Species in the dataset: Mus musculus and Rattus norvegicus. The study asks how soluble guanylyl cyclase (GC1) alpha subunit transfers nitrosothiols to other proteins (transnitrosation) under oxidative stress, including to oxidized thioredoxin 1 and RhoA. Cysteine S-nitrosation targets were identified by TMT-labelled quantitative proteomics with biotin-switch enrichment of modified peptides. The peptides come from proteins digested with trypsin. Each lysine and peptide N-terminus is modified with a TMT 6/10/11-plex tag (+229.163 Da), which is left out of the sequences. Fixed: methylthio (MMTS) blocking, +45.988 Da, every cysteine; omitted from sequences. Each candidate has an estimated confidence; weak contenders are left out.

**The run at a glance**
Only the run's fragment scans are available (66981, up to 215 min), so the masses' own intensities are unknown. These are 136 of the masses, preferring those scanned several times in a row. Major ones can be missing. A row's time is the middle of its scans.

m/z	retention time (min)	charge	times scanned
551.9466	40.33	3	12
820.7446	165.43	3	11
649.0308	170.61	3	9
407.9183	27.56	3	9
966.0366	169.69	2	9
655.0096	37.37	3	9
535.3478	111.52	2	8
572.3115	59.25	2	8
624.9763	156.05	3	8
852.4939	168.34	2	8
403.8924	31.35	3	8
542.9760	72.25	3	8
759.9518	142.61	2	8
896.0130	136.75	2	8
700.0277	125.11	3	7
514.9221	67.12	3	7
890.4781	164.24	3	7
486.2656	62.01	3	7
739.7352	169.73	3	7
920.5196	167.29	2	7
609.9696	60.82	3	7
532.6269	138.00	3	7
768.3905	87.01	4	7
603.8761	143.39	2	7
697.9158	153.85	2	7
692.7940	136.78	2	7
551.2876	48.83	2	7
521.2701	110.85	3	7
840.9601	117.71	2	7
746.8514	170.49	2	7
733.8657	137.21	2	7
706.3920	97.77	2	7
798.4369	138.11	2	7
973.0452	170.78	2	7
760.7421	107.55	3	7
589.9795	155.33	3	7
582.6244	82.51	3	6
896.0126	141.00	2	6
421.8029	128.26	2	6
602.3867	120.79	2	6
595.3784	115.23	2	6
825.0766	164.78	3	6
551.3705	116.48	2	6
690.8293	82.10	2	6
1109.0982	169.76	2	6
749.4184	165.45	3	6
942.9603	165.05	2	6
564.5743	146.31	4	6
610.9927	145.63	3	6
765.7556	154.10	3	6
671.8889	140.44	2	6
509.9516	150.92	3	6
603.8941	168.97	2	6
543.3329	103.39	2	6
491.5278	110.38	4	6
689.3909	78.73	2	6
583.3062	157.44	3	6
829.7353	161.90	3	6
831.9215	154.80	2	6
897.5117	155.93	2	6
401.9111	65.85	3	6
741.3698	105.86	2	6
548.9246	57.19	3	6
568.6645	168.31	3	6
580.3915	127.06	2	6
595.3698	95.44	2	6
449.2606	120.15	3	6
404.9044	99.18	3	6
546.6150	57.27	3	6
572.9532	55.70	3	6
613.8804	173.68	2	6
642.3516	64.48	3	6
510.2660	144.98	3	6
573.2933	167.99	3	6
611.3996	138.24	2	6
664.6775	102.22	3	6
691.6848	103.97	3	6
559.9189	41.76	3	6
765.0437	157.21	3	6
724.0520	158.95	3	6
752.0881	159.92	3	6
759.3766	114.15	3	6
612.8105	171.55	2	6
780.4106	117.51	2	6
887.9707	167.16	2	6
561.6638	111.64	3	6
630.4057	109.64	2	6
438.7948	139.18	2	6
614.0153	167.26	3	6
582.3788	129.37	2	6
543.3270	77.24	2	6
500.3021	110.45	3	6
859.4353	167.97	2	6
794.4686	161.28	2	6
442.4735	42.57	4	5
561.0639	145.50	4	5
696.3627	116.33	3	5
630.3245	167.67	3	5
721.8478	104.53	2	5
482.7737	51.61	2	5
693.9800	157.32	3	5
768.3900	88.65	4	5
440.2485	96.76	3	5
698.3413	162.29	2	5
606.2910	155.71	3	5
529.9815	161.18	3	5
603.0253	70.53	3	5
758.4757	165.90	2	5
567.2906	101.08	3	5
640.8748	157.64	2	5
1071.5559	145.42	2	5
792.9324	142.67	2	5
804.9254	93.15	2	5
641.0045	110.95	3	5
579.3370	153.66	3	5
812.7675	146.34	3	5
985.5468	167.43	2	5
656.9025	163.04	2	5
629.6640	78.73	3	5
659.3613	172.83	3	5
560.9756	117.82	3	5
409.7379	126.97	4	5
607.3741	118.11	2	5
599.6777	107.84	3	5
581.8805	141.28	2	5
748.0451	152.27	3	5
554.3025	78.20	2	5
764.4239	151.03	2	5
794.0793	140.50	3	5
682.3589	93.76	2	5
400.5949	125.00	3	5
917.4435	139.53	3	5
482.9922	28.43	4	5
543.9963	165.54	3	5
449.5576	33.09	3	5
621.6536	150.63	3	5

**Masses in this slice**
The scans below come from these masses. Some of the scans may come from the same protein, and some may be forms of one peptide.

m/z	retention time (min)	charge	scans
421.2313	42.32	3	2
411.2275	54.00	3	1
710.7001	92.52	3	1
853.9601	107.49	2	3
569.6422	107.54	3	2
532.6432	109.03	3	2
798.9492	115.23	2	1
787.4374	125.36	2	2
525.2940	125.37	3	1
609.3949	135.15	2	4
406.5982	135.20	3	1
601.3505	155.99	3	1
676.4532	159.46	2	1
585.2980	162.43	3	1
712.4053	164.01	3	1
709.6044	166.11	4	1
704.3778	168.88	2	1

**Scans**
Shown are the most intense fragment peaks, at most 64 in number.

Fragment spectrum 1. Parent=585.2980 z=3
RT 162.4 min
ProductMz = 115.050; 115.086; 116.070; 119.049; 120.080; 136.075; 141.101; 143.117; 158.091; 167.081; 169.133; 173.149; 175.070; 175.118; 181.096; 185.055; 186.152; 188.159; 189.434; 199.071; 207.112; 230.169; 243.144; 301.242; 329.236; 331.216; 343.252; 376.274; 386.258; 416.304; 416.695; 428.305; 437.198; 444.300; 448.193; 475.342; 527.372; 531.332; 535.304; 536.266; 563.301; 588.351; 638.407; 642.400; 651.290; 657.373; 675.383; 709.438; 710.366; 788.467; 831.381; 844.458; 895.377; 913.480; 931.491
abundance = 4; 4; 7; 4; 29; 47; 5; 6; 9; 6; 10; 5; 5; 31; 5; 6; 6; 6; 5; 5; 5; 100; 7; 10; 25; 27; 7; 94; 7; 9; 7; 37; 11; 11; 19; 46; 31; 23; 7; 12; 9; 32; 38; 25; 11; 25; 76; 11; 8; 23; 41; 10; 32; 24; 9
Best hit: TLSGSIAPM(ox)DVCIR (firm, 99%)
Assignments: y1-NH3 at 158.091, y1 at 175.118, intact tag at 230.169, b1 at 331.216, a2 at 416.304, y3 at 437.198, b2 at 444.300, y7(2+) at 448.193, b3 at 531.332, y4 at 536.266, b4 at 588.351, y5 at 651.290, b5-H2O at 657.373, b5 at 675.383, b6 at 788.467, y7-CH4SO at 831.381, y7 at 895.377

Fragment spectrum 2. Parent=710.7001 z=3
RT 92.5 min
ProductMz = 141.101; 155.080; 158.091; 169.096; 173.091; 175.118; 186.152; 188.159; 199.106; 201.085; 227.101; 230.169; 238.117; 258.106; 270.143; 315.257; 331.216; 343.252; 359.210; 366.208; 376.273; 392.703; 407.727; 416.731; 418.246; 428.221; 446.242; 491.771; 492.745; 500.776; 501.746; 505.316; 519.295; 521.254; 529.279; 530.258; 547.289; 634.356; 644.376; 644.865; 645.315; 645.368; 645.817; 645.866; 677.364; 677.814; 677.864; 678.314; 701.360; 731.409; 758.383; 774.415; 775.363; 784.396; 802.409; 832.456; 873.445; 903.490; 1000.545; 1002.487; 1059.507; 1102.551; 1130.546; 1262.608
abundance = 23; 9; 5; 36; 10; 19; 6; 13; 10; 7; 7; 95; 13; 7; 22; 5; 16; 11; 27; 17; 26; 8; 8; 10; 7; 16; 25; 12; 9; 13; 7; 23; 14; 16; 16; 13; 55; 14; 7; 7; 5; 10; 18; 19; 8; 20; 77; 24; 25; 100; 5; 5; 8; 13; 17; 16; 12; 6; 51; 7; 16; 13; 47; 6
Best hit: ESTPGTAEGAPATPEEK (firm, 99%)
Assignments: AP-CO internal at 141.101, PG internal at 155.080, AP internal at 169.096, TA internal at 173.091, TP internal at 199.106, AE internal at 201.085, PE internal at 227.101, intact tag at 230.169, AEG internal at 258.106, PAT internal at 270.143, a1 at 331.216, b1 at 359.210, y4(2+) at 366.208, y1 at 376.273, y5-H2O(2+) at 407.727, y5(2+) at 416.731, a2 at 418.246, b2 at 446.242, y7-H2O(2+) at 491.771, y7(2+) at 500.776, y2 at 505.316, a3 at 519.295, b3-H2O at 529.279, b3 at 547.289, y3 at 634.356, b5 at 701.360, y4 at 731.409, a6 at 774.415, b6-H2O at 784.396, b6 at 802.409, y5 at 832.456, b7 at 873.445, y6 at 903.490, y7 at 1000.545, b8 at 1002.487, b9 at 1059.507, a10 at 1102.551, b10 at 1130.546

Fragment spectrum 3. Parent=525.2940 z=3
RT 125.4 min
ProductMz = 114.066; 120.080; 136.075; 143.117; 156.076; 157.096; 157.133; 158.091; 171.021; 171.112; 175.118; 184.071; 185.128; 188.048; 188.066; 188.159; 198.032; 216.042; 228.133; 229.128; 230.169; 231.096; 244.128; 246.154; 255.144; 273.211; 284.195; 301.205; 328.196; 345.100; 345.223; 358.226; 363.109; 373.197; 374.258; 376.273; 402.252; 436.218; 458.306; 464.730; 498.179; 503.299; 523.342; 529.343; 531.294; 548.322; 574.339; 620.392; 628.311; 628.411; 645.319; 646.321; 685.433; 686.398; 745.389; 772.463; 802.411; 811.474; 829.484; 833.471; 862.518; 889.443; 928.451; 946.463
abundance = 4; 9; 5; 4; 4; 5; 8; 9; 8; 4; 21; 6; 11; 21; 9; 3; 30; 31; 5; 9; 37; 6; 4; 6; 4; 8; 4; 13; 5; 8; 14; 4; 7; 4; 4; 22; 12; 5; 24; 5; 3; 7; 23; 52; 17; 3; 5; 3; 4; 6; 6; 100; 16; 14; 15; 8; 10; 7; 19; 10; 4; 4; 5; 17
Best hit: ATEDVGSGVALVAR (firm, 99%)
Assignments: VA-CO internal at 143.117, VG internal at 157.096, AL-CO internal at 157.133, y1-NH3 at 158.091, VA internal at 171.112, y1 at 175.118, AL internal at 185.128, GVA internal at 228.133, y2-NH3 at 229.128, intact tag at 230.169, TE internal at 231.096, VGS internal at 244.128, y2 at 246.154, a1 at 273.211, VAL internal at 284.195, b1 at 301.205, y3-NH3 at 328.196, y3 at 345.223, a2 at 374.258, b2 at 402.252, y4 at 458.306, a3 at 503.299, y5 at 529.343, b3 at 531.294, b4-H2O at 628.311, y6 at 628.411, b4 at 646.321, y7 at 685.433, b5 at 745.389, y8 at 772.463, b6 at 802.411, y9-H2O at 811.474, y9 at 829.484, b7 at 889.443, b8-H2O at 928.451, b8 at 946.463

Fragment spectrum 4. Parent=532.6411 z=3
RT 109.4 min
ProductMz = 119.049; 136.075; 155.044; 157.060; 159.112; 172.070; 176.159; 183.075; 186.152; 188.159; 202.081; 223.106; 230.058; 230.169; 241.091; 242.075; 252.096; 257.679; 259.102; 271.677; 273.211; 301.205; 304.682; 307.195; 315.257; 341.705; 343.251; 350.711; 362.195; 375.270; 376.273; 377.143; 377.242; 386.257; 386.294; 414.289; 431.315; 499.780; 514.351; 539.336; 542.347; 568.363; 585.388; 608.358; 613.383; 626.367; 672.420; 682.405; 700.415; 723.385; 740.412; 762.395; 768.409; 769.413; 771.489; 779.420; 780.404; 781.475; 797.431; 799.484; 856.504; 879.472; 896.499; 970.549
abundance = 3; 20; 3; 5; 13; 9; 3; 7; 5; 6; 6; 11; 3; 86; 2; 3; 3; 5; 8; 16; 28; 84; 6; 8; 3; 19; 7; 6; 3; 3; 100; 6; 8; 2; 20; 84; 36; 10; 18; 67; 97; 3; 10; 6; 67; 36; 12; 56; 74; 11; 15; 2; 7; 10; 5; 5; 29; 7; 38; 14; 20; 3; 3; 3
Best hit: ALQASVGNSYK (firm, 99%)
Assignments: imm. Y at 136.075, GN internal at 172.070, NS internal at 202.081, intact tag at 230.169, GNS-H2O internal at 241.091, GNS internal at 259.102, a1 at 273.211, b1 at 301.205, y3-H2O(2+) at 304.682, y4-NH3(2+) at 362.195, y1 at 376.273, a2 at 386.294, b2 at 414.289, a3 at 514.351, y2 at 539.336, b3 at 542.347, a4 at 585.388, y3-H2O at 608.358, b4 at 613.383, y3 at 626.367, a5 at 672.420, b5-H2O at 682.405, b5 at 700.415, y4-NH3 at 723.385, y4 at 740.412, a6 at 771.489, y5-H2O at 779.420, y5-NH3 at 780.404, b6-H2O at 781.475, y5 at 797.431, b6 at 799.484, b7 at 856.504, y6-NH3 at 879.472, y6 at 896.499, b8 at 970.549

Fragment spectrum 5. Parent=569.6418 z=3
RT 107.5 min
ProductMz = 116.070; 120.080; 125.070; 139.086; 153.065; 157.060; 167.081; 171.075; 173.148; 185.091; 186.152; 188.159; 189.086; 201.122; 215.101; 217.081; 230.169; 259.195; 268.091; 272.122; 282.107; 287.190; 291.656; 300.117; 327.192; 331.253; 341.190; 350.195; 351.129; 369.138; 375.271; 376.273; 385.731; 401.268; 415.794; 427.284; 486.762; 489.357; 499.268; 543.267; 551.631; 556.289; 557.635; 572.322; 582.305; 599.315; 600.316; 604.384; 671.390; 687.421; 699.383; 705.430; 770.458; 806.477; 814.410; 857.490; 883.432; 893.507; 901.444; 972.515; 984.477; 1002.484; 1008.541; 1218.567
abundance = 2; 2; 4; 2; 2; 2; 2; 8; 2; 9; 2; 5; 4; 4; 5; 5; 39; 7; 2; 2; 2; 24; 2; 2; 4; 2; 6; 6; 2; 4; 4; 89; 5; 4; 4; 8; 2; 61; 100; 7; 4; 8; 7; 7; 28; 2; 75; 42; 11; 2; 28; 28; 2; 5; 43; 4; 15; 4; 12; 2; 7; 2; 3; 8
Best hit: GPDTVDSTTDIK (firm, 99%)
Assignments: ST-H2O internal at 171.075, ST internal at 189.086, TV internal at 201.122, VD internal at 215.101, DT internal at 217.081, intact tag at 230.169, a1 at 259.195, b1 at 287.190, y1 at 376.273, y2 at 489.357, b3 at 499.268, a4 at 572.322, b4-H2O at 582.305, b4 at 600.316, y3 at 604.384, a5 at 671.390, y4-H2O at 687.421, b5 at 699.383, y4 at 705.430, y5 at 806.477, b6 at 814.410, b7-H2O at 883.432, y6 at 893.507, b7 at 901.444, b8-H2O at 984.477, b8 at 1002.484, y7 at 1008.541, b10 at 1218.567

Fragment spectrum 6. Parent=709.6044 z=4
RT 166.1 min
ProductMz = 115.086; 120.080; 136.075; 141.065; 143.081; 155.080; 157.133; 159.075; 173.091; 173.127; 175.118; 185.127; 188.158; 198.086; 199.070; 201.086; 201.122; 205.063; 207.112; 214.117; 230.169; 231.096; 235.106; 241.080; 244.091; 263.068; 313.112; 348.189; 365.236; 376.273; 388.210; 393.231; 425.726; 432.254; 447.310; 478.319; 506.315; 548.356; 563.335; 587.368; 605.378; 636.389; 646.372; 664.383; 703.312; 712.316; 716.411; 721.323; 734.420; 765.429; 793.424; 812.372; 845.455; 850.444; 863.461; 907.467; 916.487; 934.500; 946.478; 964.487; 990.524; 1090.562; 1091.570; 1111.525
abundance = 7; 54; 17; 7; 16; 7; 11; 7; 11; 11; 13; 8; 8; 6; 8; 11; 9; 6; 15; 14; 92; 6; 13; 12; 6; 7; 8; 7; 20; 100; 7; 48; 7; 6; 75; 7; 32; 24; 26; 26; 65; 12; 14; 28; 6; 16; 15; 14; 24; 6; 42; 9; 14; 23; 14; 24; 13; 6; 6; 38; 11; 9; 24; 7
Best hit: YIGTEGGGM(ox)DQSISFLAEEGTAK (firm, 99%)
Assignments: imm. F at 120.080, imm. Y at 136.075, GT-H2O internal at 141.065, TA-H2O internal at 155.080, LA-CO internal at 157.133, GT internal at 159.075, TA internal at 173.091, SI-CO internal at 173.127, LA internal at 185.127, AE internal at 201.086, SI internal at 201.122, GM(ox) internal at 205.063, SF-CO internal at 207.112, intact tag at 230.169, TE internal at 231.096, SF internal at 235.106, DQ internal at 244.091, M(ox)D internal at 263.068, ISF internal at 348.189, a1 at 365.236, y1 at 376.273, b1 at 393.231, y2 at 447.310, a2 at 478.319, b2 at 506.315, y3 at 548.356, b3 at 563.335, y4-H2O at 587.368, y4 at 605.378, a4 at 636.389, b4-H2O at 646.372, b4 at 664.383, y5-H2O at 716.411, y5 at 734.420, a5 at 765.429, b5 at 793.424, y6-H2O at 845.455, b6 at 850.444, y6 at 863.461, b7 at 907.467, y7-H2O at 916.487, y7 at 934.500, b8-H2O at 946.478, b8 at 964.487, b9 at 1111.525

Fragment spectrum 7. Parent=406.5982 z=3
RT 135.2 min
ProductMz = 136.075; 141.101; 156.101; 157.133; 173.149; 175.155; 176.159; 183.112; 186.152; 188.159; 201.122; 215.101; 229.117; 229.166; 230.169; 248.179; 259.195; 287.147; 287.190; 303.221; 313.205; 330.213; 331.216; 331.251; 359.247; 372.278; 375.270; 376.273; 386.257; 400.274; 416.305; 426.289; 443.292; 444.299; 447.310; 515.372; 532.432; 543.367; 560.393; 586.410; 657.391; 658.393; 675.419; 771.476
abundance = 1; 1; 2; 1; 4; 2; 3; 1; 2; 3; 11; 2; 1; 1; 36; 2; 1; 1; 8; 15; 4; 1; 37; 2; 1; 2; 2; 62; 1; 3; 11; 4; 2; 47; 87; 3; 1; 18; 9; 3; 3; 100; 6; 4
Best hit: TLVDIAK (good, 95%); alternatively TLVDLAK (speculative, 5%)
These differ only by I and L, which have the same mass.
Assignments (best match): DI-CO internal at 201.122, VD internal at 215.101, DI internal at 229.117, intact tag at 230.169, a1 at 303.221, b1 at 331.216, y1-NH3 at 359.247, y1 at 376.273, a2 at 416.305, b2-H2O at 426.289, b2 at 444.299, y2 at 447.310, a3 at 515.372, b3 at 543.367, y3 at 560.393, b4 at 658.393, y4 at 675.419, b5 at 771.476

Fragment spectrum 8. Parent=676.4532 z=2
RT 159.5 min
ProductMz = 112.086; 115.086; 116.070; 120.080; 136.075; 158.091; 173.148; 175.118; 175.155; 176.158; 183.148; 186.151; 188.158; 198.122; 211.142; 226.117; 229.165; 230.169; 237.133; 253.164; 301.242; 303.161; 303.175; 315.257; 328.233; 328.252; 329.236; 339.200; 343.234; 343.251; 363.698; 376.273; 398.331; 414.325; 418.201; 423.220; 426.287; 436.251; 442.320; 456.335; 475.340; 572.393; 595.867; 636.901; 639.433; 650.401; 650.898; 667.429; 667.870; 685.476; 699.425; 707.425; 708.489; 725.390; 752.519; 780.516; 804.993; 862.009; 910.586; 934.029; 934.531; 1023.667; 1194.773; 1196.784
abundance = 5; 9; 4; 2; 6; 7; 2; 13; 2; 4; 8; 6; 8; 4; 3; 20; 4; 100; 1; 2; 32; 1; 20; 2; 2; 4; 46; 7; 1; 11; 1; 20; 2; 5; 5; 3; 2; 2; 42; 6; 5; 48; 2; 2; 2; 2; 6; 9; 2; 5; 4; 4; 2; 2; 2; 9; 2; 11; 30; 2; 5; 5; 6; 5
Best hit: VLPQIPVK (firm, 99%)
Assignments: LP-CO internal at 183.148, PQ-CO internal at 198.122, LP internal at 211.142, PQ internal at 226.117, intact tag at 230.169, a1 at 301.242, b1 at 329.236, LPQ internal at 339.200, y1 at 376.273, a2 at 414.325, PQIP internal at 436.251, b2 at 442.320, y2 at 475.340, y3 at 572.393, a4 at 639.433, b4-NH3 at 650.401, b4 at 667.429, y4 at 685.476, a5 at 752.519, b5 at 780.516, y6 at 910.586, y7 at 1023.667

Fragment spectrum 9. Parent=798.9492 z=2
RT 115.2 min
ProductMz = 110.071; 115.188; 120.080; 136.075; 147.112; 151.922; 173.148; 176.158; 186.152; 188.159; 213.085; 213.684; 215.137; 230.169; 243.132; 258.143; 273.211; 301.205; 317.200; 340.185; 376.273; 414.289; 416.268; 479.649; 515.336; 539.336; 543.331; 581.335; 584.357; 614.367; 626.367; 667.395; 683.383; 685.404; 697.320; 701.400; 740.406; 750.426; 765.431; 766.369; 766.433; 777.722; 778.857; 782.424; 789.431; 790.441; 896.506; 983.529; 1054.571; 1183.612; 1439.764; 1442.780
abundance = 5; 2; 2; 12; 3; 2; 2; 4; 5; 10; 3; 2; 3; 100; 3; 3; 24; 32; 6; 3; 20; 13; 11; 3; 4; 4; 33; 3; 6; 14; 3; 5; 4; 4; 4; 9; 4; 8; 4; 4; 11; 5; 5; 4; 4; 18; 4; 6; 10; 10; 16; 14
Compared with scan 4, this peptide measures about 0.98 Da heavier. The peaks in common include that scan's b1, b2, y1, y2, y3, y4 and y6. Shifted by that mass: scan 4's b3 to 543.331, b4 to 614.367, b5 to 701.400.
Best hit: ALQ(deam)ASVGNSYK (firm, 99%)
Assignments: imm. Y at 136.075, LQ(deam)-CO internal at 215.137, intact tag at 230.169, LQ(deam) internal at 243.132, ASV internal at 258.143, a1 at 273.211, b1 at 301.205, y1 at 376.273, b2 at 414.289, a3 at 515.336, y2 at 539.336, b3 at 543.331, b4 at 614.367, y3 at 626.367, b5-H2O at 683.383, b5 at 701.400, y4 at 740.406, precursor-NH3(2+) at 790.441, y6 at 896.506, y7 at 983.529, y8 at 1054.571, y9 at 1183.612

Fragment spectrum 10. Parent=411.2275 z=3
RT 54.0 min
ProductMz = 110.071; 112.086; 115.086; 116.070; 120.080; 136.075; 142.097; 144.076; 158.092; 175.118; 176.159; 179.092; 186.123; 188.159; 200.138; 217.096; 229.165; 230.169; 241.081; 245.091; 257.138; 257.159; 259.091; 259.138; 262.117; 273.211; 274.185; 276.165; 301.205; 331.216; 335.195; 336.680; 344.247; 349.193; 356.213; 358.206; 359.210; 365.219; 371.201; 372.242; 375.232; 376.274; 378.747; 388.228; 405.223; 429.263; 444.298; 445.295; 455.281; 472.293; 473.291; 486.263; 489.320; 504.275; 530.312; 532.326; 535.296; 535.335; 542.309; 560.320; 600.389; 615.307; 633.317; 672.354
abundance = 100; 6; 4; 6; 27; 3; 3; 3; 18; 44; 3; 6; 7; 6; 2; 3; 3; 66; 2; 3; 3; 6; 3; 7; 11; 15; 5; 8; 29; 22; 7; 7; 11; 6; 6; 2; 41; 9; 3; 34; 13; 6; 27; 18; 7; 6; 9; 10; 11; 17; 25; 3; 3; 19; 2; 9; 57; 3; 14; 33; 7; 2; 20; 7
Best hit: AATSHFNVR (firm, 99%)
Assignments: imm. H at 110.071, imm. R-NH3 at 112.086, imm. F at 120.080, y1-NH3 at 158.092, y1 at 175.118, intact tag at 230.169, y2-NH3 at 257.159, FN internal at 262.117, a1 at 273.211, y2 at 274.185, b1 at 301.205, y5(2+) at 336.680, a2 at 344.247, b5(2+) at 349.193, y3-NH3 at 371.201, b2 at 372.242, y3 at 388.228, precursor-H2O(3+) at 405.223, a3 at 445.295, b3-H2O at 455.281, b3 at 473.291, a4 at 532.326, y4 at 535.296, b4-H2O at 542.309, b4 at 560.320, y5 at 672.354

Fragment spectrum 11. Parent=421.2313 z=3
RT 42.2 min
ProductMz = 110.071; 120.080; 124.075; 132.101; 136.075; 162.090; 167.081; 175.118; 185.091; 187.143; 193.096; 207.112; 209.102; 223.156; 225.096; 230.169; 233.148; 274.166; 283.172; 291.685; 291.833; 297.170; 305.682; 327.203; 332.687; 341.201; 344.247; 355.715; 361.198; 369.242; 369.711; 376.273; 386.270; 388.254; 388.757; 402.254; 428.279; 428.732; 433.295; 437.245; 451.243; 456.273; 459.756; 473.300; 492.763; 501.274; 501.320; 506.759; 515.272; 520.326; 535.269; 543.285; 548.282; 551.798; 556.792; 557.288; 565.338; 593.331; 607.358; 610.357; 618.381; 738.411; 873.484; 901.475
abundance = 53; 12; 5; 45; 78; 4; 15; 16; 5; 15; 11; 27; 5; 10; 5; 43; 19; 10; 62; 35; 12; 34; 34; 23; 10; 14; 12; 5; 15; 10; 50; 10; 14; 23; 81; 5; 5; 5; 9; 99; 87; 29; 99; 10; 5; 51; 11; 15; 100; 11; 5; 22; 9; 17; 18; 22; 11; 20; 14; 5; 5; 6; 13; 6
Best hit: RSHAGYQTI (firm, 99%)
Assignments: imm. H at 110.071, y1 at 132.101, imm. Y at 136.075, HA internal at 209.102, SH internal at 225.096, intact tag at 230.169, y2 at 233.148, b3-NH3(2+) at 297.170, b3(2+) at 305.682, b4-NH3(2+) at 332.687, b4(2+) at 341.201, b5-NH3(2+) at 361.198, b5(2+) at 369.711, b1 at 386.270, b6(2+) at 451.243, b2-NH3 at 456.273, b2 at 473.300, b7-NH3(2+) at 506.759, b7(2+) at 515.272, b8-H2O(2+) at 556.792, b3-NH3 at 593.331, b3 at 610.357, b5 at 738.411, a6 at 873.484, b6 at 901.475

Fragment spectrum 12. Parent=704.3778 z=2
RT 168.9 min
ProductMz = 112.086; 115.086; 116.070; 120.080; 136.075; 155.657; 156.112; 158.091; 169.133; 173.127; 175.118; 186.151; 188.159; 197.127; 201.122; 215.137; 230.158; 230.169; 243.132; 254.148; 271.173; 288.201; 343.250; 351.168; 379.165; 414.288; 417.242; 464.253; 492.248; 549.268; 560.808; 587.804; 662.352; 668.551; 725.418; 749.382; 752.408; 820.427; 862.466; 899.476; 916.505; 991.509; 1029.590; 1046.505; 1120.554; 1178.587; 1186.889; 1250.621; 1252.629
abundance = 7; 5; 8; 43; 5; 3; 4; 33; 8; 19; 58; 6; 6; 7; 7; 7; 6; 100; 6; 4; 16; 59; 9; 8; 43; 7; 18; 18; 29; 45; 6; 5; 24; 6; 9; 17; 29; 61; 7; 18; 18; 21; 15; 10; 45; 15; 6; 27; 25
Best hit: CLGISLEELR (firm, 99%)
Assignments: imm. R-NH3 at 112.086, y1-NH3 at 158.091, IS-CO internal at 173.127, y1 at 175.118, IS internal at 201.122, LE-CO internal at 215.137, intact tag at 230.169, LE internal at 243.132, y2-NH3 at 271.173, y2 at 288.201, a1 at 351.168, b1 at 379.165, y3 at 417.242, a2 at 464.253, b2 at 492.248, b3 at 549.268, b4 at 662.352, b5 at 749.382, b6 at 862.466, y8-NH3 at 899.476, y8 at 916.505, b7 at 991.509, y9 at 1029.590, b8 at 1120.554

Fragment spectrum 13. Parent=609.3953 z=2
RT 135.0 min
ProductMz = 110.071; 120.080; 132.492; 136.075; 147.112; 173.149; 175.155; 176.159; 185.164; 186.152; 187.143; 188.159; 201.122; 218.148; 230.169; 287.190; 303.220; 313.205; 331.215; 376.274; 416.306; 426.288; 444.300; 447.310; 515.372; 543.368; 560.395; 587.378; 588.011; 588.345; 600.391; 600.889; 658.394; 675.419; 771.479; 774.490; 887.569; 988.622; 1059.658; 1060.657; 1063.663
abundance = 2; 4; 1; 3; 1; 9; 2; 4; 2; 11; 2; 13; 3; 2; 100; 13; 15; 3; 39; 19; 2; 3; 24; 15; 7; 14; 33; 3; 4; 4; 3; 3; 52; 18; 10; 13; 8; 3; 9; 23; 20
The same neutral mass as scan 7, in a different charge state and at about the same time. The peaks in common include scan 7's b2, b3, b4, b5, y1, y2, y3 and y4.
Best hit: TLVDIAK (good, 95%); alternatively TLVDLAK (speculative, 5%)
These differ only by I and L, which have the same mass.
Assignments (best match): intact tag at 230.169, a1 at 303.220, b1 at 331.215, y1 at 376.274, a2 at 416.306, b2-H2O at 426.288, b2 at 444.300, y2 at 447.310, a3 at 515.372, b3 at 543.368, y3 at 560.395, precursor-H2O(2+) at 600.391, precursor-H2O(2+) M+1 at 600.889, b4 at 658.394, y4 at 675.419, b5 at 771.479, y5 at 774.490, y6 at 887.569

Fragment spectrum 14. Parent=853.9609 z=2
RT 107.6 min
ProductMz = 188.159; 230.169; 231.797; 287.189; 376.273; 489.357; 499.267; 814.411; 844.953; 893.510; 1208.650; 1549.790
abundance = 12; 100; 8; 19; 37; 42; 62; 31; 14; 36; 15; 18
The same neutral mass as scan 5, at another charge and at about the same time. Recurring here: that scan's b1, b3, b6, y1, y2 and y6.
Best hit: GPDTVDSTTDIK (good, 90%)
Assignments: intact tag at 230.169, b1 at 287.189, y1 at 376.273, y2 at 489.357, b3 at 499.267, b6 at 814.411, precursor-H2O(2+) at 844.953, y6 at 893.510, y9 at 1208.650

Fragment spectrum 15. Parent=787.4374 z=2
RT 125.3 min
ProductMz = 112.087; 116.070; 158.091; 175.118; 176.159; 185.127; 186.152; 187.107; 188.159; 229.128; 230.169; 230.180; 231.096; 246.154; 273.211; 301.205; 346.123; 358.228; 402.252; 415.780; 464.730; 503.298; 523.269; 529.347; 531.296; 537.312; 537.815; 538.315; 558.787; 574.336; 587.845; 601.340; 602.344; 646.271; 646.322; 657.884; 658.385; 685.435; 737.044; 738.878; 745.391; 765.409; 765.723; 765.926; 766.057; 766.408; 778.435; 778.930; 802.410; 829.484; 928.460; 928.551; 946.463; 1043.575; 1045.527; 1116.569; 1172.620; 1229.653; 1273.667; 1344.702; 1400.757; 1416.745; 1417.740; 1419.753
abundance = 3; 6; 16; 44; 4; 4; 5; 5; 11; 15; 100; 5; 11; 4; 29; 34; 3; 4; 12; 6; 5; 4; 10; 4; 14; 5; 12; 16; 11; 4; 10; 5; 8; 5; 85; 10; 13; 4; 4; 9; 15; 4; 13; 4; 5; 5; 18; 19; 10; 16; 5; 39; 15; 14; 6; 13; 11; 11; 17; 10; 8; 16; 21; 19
Same neutral mass as scan 3, in a different charge state and at about the same time. Recurring here: that scan's b5, b6, b8, y1, y2, y5, y7 and y9.
Best hit: ATEDVGSGVALVAR (firm, 99%)
Assignments: imm. R-NH3 at 112.087, y1-NH3 at 158.091, y1 at 175.118, AL internal at 185.127, y2-NH3 at 229.128, intact tag at 230.169, TE internal at 231.096, y2 at 246.154, a1 at 273.211, b1 at 301.205, TED internal at 346.123, b2 at 402.252, a3 at 503.298, y5 at 529.347, b3 at 531.296, b4 at 646.322, y7 at 685.435, b5 at 745.391, precursor-H2O(2+) at 778.435, precursor-NH3(2+) at 778.930, b6 at 802.410, y9 at 829.484, b8-H2O at 928.460, y10 at 928.551, b8 at 946.463, y11 at 1043.575, b9 at 1045.527, b10 at 1116.569, y12 at 1172.620, b11 at 1229.653, y13 at 1273.667

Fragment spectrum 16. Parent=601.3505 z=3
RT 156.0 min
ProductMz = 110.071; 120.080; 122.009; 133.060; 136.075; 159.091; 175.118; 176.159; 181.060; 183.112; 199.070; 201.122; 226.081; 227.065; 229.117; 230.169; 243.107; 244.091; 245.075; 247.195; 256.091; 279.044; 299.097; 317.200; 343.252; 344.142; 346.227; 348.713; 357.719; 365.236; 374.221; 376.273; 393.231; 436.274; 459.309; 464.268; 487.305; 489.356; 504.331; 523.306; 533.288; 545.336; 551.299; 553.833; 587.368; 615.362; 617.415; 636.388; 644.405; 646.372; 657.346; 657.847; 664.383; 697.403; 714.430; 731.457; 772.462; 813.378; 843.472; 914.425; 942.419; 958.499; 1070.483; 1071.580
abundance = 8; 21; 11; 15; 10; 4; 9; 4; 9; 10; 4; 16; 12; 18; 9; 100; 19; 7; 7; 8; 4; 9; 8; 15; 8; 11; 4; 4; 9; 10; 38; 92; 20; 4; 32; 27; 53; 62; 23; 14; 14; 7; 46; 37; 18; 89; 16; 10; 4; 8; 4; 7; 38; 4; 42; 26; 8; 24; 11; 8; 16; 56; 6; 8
Best hit: SGLQVEDLNQLK (firm, 99%)
Assignments: VE-CO internal at 201.122, ED-H2O internal at 227.065, VE internal at 229.117, intact tag at 230.169, NQ internal at 243.107, ED internal at 245.075, b1 at 317.200, VED internal at 344.142, a2 at 346.227, y4-NH3(2+) at 357.719, b2 at 374.221, y1 at 376.273, a3 at 459.309, b3 at 487.305, y2 at 489.356, a4 at 587.368, b4 at 615.362, y3 at 617.415, b5-NH3 at 697.403, b5 at 714.430, y4 at 731.457, b6 at 843.472, b7 at 958.499, b8 at 1071.580

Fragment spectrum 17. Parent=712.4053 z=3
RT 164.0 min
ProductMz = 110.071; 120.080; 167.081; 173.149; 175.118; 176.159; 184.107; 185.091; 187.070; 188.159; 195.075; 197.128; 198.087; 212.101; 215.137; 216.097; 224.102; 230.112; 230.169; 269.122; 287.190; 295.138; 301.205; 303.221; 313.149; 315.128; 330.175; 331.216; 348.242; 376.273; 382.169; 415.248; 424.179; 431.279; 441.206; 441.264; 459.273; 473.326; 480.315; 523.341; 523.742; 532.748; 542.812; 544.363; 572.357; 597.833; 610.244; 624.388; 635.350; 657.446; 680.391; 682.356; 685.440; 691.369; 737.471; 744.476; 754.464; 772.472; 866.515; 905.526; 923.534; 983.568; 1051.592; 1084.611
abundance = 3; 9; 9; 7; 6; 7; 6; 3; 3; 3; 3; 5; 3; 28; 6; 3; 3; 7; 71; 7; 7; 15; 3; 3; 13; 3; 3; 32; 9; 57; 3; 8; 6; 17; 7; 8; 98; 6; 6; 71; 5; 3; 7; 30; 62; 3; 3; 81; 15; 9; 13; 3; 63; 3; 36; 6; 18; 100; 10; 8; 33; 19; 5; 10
Best hit: TQILSPNTQGELTFK (firm, 99%)
Assignments: imm. F at 120.080, SP-H2O internal at 167.081, PN-CO internal at 184.107, SP internal at 185.091, GE internal at 187.070, LT-H2O internal at 197.128, NT-H2O internal at 198.087, PN internal at 212.101, LT internal at 215.137, NT internal at 216.097, TQ internal at 230.112, intact tag at 230.169, PNT-H2O internal at 295.138, a1 at 303.221, PNT internal at 313.149, QGE internal at 315.128, b1 at 331.216, y1 at 376.273, a2 at 431.279, PNTQ internal at 441.206, b2-H2O at 441.264, b2 at 459.273, y2 at 523.341, a3 at 544.363, b3 at 572.357, y3 at 624.388, a4 at 657.446, b4 at 685.440, y4 at 737.471, a5 at 744.476, b5-H2O at 754.464, b5 at 772.472, y5 at 866.515, y6-H2O at 905.526, y6 at 923.534, b7 at 983.568, y7 at 1051.592, b8 at 1084.611

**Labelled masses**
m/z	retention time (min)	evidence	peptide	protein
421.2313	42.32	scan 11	RSHAGYQTI	Lamp1
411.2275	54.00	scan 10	AATSHFNVR	Galk2
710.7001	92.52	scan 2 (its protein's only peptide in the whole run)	ESTPGTAEGAPATPEEK	Smpx (rests on one peptide)
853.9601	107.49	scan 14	GPDTVDSTTDIK	Lamp1
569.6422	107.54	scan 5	GPDTVDSTTDIK	Lamp1
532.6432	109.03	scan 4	ALQASVGNSYK	Lamp1
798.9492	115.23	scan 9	ALQ(deam)ASVGNSYK	Lamp1
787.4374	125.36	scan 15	ATEDVGSGVALVAR	Amdhd2
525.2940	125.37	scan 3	ATEDVGSGVALVAR	Amdhd2
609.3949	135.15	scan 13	TLVDIAK	Cct7 (or a close relative)
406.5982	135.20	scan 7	TLVDIAK	Cct7 (or a close relative)
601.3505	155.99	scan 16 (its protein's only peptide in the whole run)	SGLQVEDLNQLK	Fpgs (rests on one peptide)
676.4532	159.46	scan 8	VLPQIPVK	Amdhd2
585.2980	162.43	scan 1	TLSGSIAPM(ox)DVCIR	Amdhd2
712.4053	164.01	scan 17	TQILSPNTQGELTFK	Galk2
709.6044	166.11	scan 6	YIGTEGGGM(ox)DQSISFLAEEGTAK	Galk2
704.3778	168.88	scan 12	CLGISLEELR	Galk2

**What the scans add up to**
- Scans 1, 3, 8 and 15: 3 peptides of N-acetylglucosamine-6-phosphate deacetylase (Amdhd2, Q5BJY6, Rattus norvegicus). These scans cover residues 83-96, 121-128 and 327-340 of its 409 residues.
- Scans 4, 5, 9, 11 and 14: 3 peptides of Lysosome-associated membrane glycoprotein 1 (Lamp1, P14562, Rattus norvegicus). These scans cover residues 130-141, 317-327 and 399-407 of its 407 residues.
- Scans 6, 10, 12 and 17: 4 peptides of N-acetylgalactosamine kinase (Galk2, Q5XIG6, Rattus norvegicus). These scans cover residues 181-203, 235-243 and 303-327 of its 458 residues.